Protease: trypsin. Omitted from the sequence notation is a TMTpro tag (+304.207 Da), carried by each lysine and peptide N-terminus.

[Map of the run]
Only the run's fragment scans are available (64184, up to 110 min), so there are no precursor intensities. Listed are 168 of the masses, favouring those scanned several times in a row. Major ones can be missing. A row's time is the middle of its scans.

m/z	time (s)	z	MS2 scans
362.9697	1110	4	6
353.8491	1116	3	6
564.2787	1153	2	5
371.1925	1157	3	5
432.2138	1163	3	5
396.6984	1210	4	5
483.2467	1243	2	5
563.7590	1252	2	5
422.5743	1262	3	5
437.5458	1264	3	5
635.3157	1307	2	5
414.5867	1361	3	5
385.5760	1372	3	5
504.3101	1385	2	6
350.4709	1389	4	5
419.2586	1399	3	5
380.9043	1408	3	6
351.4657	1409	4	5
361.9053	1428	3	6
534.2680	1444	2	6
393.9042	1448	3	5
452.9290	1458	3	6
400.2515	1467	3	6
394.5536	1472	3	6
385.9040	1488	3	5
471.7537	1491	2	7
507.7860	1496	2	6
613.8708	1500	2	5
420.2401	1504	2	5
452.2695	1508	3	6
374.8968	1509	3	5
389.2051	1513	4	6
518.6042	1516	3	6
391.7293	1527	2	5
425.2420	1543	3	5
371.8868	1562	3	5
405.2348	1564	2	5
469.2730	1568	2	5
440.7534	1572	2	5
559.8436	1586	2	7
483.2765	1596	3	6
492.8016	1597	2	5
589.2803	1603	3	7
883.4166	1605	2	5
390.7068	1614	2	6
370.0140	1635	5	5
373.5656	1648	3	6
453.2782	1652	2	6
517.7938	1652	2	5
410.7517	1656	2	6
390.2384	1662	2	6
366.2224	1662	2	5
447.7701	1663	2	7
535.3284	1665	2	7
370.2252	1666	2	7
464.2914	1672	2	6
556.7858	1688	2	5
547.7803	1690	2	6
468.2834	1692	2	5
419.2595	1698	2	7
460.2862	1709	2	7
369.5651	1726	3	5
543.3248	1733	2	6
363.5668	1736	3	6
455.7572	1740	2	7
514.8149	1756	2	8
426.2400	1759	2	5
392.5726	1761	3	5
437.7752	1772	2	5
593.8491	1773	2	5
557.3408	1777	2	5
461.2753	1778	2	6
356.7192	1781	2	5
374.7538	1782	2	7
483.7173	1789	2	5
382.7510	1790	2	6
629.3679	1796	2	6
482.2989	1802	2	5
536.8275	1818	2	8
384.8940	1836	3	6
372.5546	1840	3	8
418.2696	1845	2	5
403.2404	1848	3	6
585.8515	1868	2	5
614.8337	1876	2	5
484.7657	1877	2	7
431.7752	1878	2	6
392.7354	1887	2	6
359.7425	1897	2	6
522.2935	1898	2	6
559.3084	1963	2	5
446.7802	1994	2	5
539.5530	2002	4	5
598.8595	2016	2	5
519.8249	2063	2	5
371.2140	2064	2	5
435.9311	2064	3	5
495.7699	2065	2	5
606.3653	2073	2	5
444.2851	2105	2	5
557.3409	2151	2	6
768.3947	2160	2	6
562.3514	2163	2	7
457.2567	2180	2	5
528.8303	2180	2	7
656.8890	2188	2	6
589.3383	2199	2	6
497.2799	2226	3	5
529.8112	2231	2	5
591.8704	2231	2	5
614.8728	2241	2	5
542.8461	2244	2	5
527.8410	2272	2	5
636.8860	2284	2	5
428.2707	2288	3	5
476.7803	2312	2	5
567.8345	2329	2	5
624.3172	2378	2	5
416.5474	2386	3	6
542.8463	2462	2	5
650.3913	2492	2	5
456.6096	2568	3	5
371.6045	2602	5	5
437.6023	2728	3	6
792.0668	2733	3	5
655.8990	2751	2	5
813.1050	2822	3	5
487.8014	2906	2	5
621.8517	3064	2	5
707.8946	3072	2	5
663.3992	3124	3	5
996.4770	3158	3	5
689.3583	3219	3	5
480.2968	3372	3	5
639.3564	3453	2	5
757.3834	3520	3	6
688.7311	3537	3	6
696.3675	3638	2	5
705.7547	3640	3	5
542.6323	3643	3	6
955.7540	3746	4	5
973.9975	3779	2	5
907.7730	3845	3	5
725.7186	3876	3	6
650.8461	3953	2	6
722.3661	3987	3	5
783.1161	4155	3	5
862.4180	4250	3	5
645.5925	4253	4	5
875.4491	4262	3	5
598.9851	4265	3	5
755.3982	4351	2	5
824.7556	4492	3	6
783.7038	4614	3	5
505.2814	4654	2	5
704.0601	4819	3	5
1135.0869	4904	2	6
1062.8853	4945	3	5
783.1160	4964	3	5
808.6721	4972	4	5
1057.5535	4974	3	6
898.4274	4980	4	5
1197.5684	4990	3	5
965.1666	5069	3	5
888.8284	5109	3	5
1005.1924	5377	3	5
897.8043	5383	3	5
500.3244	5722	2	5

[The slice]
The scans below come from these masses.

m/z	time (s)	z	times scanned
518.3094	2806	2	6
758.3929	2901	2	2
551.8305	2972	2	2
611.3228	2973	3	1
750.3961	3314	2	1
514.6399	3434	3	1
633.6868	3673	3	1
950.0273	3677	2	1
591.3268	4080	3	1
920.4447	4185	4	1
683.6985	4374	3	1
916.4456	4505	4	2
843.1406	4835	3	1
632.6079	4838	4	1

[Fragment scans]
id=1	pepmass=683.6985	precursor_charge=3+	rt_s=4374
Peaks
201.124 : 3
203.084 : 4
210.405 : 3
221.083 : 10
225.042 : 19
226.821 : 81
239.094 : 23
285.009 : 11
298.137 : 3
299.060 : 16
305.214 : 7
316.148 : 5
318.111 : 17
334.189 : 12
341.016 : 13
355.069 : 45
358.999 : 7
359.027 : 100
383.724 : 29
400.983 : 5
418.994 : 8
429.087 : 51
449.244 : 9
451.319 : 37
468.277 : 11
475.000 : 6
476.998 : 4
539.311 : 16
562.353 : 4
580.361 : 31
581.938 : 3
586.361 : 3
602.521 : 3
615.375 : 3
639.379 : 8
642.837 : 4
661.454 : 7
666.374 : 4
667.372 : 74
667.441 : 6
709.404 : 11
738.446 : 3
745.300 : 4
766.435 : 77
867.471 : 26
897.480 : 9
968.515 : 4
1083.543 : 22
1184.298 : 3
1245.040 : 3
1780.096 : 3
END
Interpreted peaks:
* 451.32 = y1
* 580.36 = y2
* 709.40 = y3
* 867.47 = y5
* 468.28 = b1
* 539.31 = b2
* 667.37 = b3
* 766.44 = b4
* 897.48 = b5
* 968.52 = b6
* 1083.54 = b7
* 562.35 = y2-H2O
* 639.38 = a3
* 738.45 = a4
* 201.12 = internal VT
* 203.08 = internal MA
* 298.14 = internal DVT-H2O
* 316.15 = internal DVT
* 318.11 = internal MAD
* 305.21 = tag ion
Peptide call: YAQVMADVTGEQ[+0.9840]K (0.99)

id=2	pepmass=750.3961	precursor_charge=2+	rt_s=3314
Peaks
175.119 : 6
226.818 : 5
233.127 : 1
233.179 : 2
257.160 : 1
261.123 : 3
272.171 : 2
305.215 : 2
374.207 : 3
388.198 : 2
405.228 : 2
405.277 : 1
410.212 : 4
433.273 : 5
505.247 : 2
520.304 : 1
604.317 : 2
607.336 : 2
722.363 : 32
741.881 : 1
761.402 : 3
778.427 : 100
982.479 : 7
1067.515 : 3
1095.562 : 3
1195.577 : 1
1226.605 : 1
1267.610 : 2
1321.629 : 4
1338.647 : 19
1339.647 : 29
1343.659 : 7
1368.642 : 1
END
Interpreted peaks:
* 175.12 = y1
* 405.23 = y3
* 778.43 = y6
* 1067.52 = y9
* 433.27 = b1
* 520.30 = b2
* 607.34 = b3
* 722.36 = b4
* 982.48 = b6
* 1095.56 = b7
* 1226.61 = b8
* 257.16 = y2-NH3
* 388.20 = y3-NH3
* 761.40 = y6-NH3
* 405.28 = a1
* 741.88 = precursor-NH3(2+)
* 233.13 = internal PY-CO
* 261.12 = internal PY
* 374.21 = internal PYI
* 505.25 = internal PYIM
* 604.32 = internal PYIMV
* 305.22 = tag ion
Peptide call: QSSDPYIMVR (0.99)

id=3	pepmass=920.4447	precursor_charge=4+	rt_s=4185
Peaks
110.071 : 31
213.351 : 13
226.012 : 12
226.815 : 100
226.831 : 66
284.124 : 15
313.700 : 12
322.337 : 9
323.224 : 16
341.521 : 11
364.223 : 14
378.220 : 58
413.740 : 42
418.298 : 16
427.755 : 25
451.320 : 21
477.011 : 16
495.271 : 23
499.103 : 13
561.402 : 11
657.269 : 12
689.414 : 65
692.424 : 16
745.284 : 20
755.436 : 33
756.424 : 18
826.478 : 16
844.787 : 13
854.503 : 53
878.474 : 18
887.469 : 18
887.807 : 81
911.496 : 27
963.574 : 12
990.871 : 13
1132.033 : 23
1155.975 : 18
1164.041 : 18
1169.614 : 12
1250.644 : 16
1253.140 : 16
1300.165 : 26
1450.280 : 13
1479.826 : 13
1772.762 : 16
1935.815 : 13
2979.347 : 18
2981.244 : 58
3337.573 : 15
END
Interpreted peaks:
* 451.32 = y1
* 756.42 = y4
* 418.30 = b1
* 313.70 = b3(2+)
* 755.44 = b4
* 378.22 = b4(2+)
* 854.50 = b5
* 427.76 = b5(2+)
* 692.42 = y4-CH4SO
* 495.27 = y6-NH3(2+)
* 284.12 = internal PAD
* 110.07 = immonium H
Peptide call: IHAEVPADESPEM[+15.9949]TEGYEGFYHLASM[+15.9949]K (0.90)

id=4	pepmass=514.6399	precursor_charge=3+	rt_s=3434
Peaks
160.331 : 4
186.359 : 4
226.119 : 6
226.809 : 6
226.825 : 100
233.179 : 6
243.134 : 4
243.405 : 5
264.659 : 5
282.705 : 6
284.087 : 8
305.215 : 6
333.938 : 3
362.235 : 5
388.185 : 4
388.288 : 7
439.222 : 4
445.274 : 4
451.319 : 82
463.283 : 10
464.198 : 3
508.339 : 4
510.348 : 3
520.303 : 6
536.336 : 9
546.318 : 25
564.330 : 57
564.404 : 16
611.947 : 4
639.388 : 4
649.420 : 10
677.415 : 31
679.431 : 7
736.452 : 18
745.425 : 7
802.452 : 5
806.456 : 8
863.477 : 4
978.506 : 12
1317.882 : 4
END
Interpreted peaks:
* 451.32 = y1
* 564.40 = y2
* 282.71 = y2(2+)
* 679.43 = y3
* 736.45 = y4
* 362.24 = b1
* 463.28 = b2
* 564.33 = b3
* 677.42 = b4
* 806.46 = b5
* 863.48 = b6
* 978.51 = b7
* 445.27 = b2-H2O
* 546.32 = b3-H2O
* 536.34 = a3
* 649.42 = a4
* 243.13 = internal LQ[+0.9840]
* 305.22 = tag ion
Peptide call: GTTLQ[+0.9840]GDLK (0.99)

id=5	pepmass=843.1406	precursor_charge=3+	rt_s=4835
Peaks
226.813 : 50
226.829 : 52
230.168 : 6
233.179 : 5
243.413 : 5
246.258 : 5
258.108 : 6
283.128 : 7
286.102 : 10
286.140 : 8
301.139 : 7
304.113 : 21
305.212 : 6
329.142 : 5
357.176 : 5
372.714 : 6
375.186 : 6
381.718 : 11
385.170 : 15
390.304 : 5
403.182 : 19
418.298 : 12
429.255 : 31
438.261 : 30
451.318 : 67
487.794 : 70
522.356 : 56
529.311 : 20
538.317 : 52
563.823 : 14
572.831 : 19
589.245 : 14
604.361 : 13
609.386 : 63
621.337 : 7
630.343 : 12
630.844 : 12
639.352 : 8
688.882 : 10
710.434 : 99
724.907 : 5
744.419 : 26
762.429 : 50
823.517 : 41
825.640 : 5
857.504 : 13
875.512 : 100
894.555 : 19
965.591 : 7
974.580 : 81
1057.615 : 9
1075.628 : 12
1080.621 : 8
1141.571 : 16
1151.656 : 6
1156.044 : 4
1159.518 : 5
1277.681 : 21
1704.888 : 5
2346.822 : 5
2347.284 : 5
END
Interpreted peaks:
* 451.32 = y1
* 522.36 = y2
* 609.39 = y3
* 710.43 = y4
* 823.52 = y5
* 894.56 = y6
* 965.59 = y7
* 1080.62 = y8
* 1151.66 = y9
* 418.30 = b1
* 604.36 = b3
* 762.43 = b5
* 875.51 = b6
* 974.58 = b7
* 1075.63 = b8
* 1277.68 = b10
* 1704.89 = b15
* 744.42 = b5-H2O
* 857.50 = b6-H2O
* 1057.62 = b8-H2O
* 390.30 = a1
* 258.11 = internal ADA
* 286.10 = internal TSD-H2O
* 286.14 = internal DVA
* 304.11 = internal TSD
* 329.14 = internal ADAA
* 357.18 = internal VADA
* 403.18 = internal VTSD
* 305.21 = tag ion
Peptide call: IADGTIVTSDVADAAITSAK (0.99)

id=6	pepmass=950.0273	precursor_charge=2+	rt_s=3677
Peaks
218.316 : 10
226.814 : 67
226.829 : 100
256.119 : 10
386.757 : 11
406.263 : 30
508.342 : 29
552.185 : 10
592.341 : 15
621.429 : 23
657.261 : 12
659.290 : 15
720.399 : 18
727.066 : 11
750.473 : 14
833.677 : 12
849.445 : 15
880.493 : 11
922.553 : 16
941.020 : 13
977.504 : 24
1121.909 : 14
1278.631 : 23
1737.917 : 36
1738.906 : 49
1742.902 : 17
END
Interpreted peaks:
* 508.34 = y2
* 621.43 = y3
* 750.47 = y4
* 922.55 = y6
* 406.26 = b1
* 592.34 = b2
* 720.40 = b3
* 849.45 = b4
* 977.50 = b5
* 1278.63 = b8
* 941.02 = precursor-H2O(2+)
Peptide call: TWQEQTAELGK (0.99)

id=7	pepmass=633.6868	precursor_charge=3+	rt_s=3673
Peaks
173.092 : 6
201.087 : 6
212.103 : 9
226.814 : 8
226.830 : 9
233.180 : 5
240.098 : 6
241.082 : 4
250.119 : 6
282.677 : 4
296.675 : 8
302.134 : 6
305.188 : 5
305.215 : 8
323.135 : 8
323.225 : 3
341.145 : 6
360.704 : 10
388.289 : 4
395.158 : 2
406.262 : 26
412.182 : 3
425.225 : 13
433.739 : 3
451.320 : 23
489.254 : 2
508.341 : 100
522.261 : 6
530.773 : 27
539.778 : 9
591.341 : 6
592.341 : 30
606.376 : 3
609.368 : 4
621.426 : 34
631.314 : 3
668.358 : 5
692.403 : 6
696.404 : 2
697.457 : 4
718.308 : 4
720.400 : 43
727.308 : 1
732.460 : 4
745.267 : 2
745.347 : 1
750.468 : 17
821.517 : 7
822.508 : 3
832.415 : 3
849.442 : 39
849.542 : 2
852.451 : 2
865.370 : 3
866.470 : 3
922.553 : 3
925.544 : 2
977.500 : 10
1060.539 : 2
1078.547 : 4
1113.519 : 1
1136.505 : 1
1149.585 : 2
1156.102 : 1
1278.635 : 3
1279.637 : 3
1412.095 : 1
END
The same neutral mass as scan 6, in a different charge state and at about the same time. Recurring here: scan 6's b3, b4, b5, b8, y2, y3, y4 and y6.
Interpreted peaks:
* 451.32 = y1
* 508.34 = y2
* 621.43 = y3
* 750.47 = y4
* 922.55 = y6
* 406.26 = b1
* 592.34 = b2
* 720.40 = b3
* 849.44 = b4
* 977.50 = b5
* 1078.55 = b6
* 1149.59 = b7
* 1278.64 = b8
* 732.46 = y4-H2O
* 832.42 = b4-NH3
* 1060.54 = b6-H2O
* 692.40 = a3
* 173.09 = internal TA
* 201.09 = internal AE
* 302.13 = internal TAE
* 305.22 = tag ion
* 1279.64 = b8 isotope
Peptide call: TWQEQTAELGK (0.99)

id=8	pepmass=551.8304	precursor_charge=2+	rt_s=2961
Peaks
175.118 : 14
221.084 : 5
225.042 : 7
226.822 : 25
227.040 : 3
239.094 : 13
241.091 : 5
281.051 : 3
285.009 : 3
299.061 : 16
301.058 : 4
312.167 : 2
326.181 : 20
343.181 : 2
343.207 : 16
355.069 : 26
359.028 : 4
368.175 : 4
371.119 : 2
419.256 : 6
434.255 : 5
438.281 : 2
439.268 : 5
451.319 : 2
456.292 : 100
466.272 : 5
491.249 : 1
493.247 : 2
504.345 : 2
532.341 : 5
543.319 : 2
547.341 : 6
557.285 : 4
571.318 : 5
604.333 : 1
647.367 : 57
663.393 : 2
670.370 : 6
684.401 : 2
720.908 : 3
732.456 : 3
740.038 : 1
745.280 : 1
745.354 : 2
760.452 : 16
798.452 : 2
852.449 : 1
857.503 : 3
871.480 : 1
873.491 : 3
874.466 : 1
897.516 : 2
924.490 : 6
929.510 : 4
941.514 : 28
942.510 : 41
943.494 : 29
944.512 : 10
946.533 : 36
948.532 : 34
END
Interpreted peaks:
* 175.12 = y1
* 343.21 = y3
* 456.29 = y4
* 571.32 = y5
* 684.40 = y6
* 419.26 = b1
* 532.34 = b2
* 647.37 = b3
* 760.45 = b4
* 857.50 = b5
* 326.18 = y3-NH3
* 438.28 = y4-H2O
* 439.27 = y4-NH3
* 504.35 = a2
* 732.46 = a4
* 543.32 = precursor-NH3(2+)
Peptide call: NIDIPAR (0.50); or NIDLPAR (0.50)
Leucine and isoleucine cannot be told apart here.

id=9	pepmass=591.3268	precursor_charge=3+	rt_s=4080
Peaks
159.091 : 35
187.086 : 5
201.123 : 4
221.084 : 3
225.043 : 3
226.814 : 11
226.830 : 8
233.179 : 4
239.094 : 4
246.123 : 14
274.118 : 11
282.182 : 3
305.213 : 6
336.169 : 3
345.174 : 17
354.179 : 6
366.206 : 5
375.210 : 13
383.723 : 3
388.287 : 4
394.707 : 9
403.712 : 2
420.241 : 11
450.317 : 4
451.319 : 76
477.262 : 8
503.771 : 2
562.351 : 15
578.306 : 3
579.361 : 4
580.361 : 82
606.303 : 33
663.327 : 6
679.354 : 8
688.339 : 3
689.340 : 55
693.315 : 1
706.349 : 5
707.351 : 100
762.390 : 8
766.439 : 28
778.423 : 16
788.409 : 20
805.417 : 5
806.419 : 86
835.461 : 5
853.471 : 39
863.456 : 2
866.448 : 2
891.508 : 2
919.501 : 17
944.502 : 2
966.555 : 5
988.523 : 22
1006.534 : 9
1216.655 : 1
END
Interpreted peaks:
* 451.32 = y1
* 580.36 = y2
* 766.44 = y3
* 383.72 = y3(2+)
* 853.47 = y4
* 966.56 = y5
* 420.24 = b1
* 477.26 = b2
* 606.30 = b3
* 707.35 = b4
* 806.42 = b5
* 919.50 = b6
* 1006.53 = b7
* 562.35 = y2-H2O
* 375.21 = y3-NH3(2+)
* 835.46 = y4-H2O
* 689.34 = b4-H2O
* 788.41 = b5-H2O
* 988.52 = b7-H2O
* 578.31 = a3
* 679.35 = a4
* 778.42 = a5
* 891.51 = a6
* 201.12 = internal TV
* 246.12 = internal SW-CO
* 274.12 = internal SW
* 159.09 = immonium W
* 305.21 = tag ion
Peptide call: DGETVISWEK (0.99)

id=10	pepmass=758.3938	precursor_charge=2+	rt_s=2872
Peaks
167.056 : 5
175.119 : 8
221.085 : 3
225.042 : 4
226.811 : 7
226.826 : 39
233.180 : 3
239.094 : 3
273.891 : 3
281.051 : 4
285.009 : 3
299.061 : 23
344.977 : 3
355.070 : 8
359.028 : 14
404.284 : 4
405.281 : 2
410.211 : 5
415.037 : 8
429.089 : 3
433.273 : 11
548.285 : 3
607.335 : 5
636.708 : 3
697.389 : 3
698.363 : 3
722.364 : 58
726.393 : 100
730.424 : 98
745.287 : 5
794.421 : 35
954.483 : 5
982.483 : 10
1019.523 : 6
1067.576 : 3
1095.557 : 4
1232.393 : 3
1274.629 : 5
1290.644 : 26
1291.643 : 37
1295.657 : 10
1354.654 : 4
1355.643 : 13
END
Relative to scan 2, this peptide measures about 16.00 Da heavier. Recurring here: that scan's b1, b3, b4, b6, b7 and y1. Shifted by that mass: that scan's y6 to 794.42.
Interpreted peaks:
* 175.12 = y1
* 794.42 = y6
* 433.27 = b1
* 607.34 = b3
* 722.36 = b4
* 982.48 = b6
* 1095.56 = b7
* 730.42 = y6-CH4SO
* 405.28 = a1
* 954.48 = a6
* 726.39 = precursor-CH4SO(2+)
Peptide call: QSSDPYIM[+15.9949]VR (0.99)

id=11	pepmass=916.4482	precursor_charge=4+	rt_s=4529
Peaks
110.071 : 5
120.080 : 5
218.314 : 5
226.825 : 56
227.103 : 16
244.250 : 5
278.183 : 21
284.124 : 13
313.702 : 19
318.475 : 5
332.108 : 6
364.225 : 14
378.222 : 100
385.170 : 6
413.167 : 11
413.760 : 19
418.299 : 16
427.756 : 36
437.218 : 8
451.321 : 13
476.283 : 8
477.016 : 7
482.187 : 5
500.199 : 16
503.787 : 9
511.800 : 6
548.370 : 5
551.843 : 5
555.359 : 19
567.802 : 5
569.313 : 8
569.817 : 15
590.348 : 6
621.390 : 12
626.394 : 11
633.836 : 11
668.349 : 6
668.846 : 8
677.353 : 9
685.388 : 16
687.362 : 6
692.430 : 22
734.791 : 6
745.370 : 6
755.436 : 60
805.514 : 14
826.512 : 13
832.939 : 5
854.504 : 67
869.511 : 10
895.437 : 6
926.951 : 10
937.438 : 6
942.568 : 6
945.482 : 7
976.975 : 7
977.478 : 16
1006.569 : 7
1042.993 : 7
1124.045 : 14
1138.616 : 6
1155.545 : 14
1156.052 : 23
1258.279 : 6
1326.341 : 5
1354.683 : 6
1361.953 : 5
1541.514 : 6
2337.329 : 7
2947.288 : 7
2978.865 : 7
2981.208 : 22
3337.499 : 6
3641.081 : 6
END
Relative to scan 3, this peptide measures about 15.99 Da lighter. Recurring here: that scan's b1, b3(2+), b4, b4(2+), b5, b5(2+) and y1.
Interpreted peaks:
* 451.32 = y1
* 685.39 = y3
* 869.51 = y5
* 1006.57 = y6
* 503.79 = y6(2+)
* 687.36 = y9(2+)
* 976.98 = y14(2+)
* 1155.55 = y17(2+)
* 418.30 = b1
* 555.36 = b2
* 278.18 = b2(2+)
* 626.39 = b3
* 313.70 = b3(2+)
* 755.44 = b4
* 378.22 = b4(2+)
* 854.50 = b5
* 427.76 = b5(2+)
* 476.28 = b6(2+)
* 511.80 = b7(2+)
* 569.31 = b8(2+)
* 633.84 = b9(2+)
* 677.35 = b10(2+)
* 621.39 = y3-CH4SO
* 692.43 = y4-CH4SO
* 805.51 = y5-CH4SO
* 942.57 = y6-CH4SO
* 826.51 = a5
* 227.10 = internal PE
* 284.12 = internal PAD
* 332.11 = internal DES
* 413.17 = internal PADE
* 437.22 = internal HAEV
* 500.20 = internal PADES
* 110.07 = immonium H
* 120.08 = immonium F
* 1156.05 = y17(2+) isotope
Peptide call: IHAEVPADESPEMTEGYEGFYHLASM[+15.9949]K (0.99)

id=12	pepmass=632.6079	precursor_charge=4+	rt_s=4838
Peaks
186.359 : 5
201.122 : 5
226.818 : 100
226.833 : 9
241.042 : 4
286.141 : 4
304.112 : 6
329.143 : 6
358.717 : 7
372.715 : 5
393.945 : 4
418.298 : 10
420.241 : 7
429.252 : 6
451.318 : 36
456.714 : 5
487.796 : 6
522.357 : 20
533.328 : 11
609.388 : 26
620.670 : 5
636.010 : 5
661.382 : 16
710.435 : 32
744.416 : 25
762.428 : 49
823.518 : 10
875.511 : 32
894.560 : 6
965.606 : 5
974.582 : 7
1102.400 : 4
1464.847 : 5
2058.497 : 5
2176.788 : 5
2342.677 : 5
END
The same neutral mass as scan 5, in a different charge state and at about the same time. Recurring here: scan 5's b6, b7, y1, y2, y3, y4, y5 and y6.
Interpreted peaks:
* 451.32 = y1
* 522.36 = y2
* 609.39 = y3
* 710.44 = y4
* 823.52 = y5
* 894.56 = y6
* 418.30 = b1
* 661.38 = b4
* 762.43 = b5
* 875.51 = b6
* 974.58 = b7
* 744.42 = b5-H2O
* 201.12 = internal VT
* 286.14 = internal DVA
* 304.11 = internal TSD
* 329.14 = internal ADAA
Peptide call: IADGTIVTSDVADAAITSAK (0.99)

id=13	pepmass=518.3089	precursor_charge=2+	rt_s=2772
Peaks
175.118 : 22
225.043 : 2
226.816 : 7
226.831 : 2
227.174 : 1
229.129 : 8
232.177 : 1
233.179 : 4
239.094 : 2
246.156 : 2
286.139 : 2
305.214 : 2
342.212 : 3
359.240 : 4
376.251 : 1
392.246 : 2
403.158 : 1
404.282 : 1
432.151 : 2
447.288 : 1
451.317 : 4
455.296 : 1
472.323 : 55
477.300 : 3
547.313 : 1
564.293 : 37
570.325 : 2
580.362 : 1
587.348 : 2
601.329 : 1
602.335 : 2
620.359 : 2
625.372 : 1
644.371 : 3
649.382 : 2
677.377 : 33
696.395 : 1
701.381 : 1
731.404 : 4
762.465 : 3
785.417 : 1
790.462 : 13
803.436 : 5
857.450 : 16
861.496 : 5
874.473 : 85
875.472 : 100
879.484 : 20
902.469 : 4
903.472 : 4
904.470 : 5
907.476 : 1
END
Interpreted peaks:
* 175.12 = y1
* 246.16 = y2
* 359.24 = y3
* 472.32 = y4
* 587.35 = y5
* 644.37 = y6
* 392.25 = b1
* 564.29 = b3
* 677.38 = b4
* 790.46 = b5
* 861.50 = b6
* 229.13 = y2-NH3
* 342.21 = y3-NH3
* 455.30 = y4-NH3
* 570.33 = y5-NH3
* 649.38 = a4
* 762.47 = a5
* 286.14 = internal GDL
* 305.21 = tag ion
Peptide call: SGDLLAR (0.99)

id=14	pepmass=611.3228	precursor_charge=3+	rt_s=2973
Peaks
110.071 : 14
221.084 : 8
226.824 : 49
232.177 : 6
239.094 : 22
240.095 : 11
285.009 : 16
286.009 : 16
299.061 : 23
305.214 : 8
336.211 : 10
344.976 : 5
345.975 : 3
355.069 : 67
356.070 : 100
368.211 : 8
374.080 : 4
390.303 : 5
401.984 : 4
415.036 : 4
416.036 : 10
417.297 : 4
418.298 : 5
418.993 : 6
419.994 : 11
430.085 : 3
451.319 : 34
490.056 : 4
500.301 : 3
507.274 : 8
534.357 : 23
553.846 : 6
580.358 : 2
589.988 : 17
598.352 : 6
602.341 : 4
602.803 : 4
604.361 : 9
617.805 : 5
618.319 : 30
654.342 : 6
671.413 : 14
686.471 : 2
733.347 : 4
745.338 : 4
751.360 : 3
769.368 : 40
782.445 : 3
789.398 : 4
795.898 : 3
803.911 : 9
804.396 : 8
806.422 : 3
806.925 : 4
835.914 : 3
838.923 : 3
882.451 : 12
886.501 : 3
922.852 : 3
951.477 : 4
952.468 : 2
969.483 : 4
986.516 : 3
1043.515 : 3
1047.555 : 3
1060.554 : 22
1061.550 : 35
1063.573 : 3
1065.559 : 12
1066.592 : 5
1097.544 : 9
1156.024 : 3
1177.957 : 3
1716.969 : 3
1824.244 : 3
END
Interpreted peaks:
* 451.32 = y1
* 598.35 = y2
* 368.21 = y3(2+)
* 507.27 = b2
* 654.34 = b3
* 769.37 = b4
* 882.45 = b5
* 969.48 = b6
* 1097.54 = b7
* 617.81 = b8(2+)
* 534.36 = y2-CH4SO
* 671.41 = y3-CH4SO
* 336.21 = y3-CH4SO(2+)
* 886.50 = y5-CH4SO
* 751.36 = b4-H2O
* 951.48 = b6-H2O
* 589.99 = precursor-CH4SO(3+)
* 110.07 = immonium H
* 305.21 = tag ion
Peptide call: SDFDLSQHM[+15.9949]K (0.99)

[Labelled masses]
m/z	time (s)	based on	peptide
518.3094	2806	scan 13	SGDLLAR
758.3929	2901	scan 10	QSSDPYIM[+15.9949]VR
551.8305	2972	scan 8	NIDIPAR (I or L uncertain)
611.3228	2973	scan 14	SDFDLSQHM[+15.9949]K
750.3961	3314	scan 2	QSSDPYIMVR
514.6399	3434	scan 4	GTTLQ[+0.9840]GDLK
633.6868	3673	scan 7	TWQEQTAELGK
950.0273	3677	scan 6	TWQEQTAELGK
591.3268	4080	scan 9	DGETVISWEK
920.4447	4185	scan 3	IHAEVPADESPEM[+15.9949]TEGYEGFYHLASM[+15.9949]K
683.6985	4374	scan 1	YAQVMADVTGEQ[+0.9840]K
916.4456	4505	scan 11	IHAEVPADESPEMTEGYEGFYHLASM[+15.9949]K
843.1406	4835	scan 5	IADGTIVTSDVADAAITSAK
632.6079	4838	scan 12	IADGTIVTSDVADAAITSAK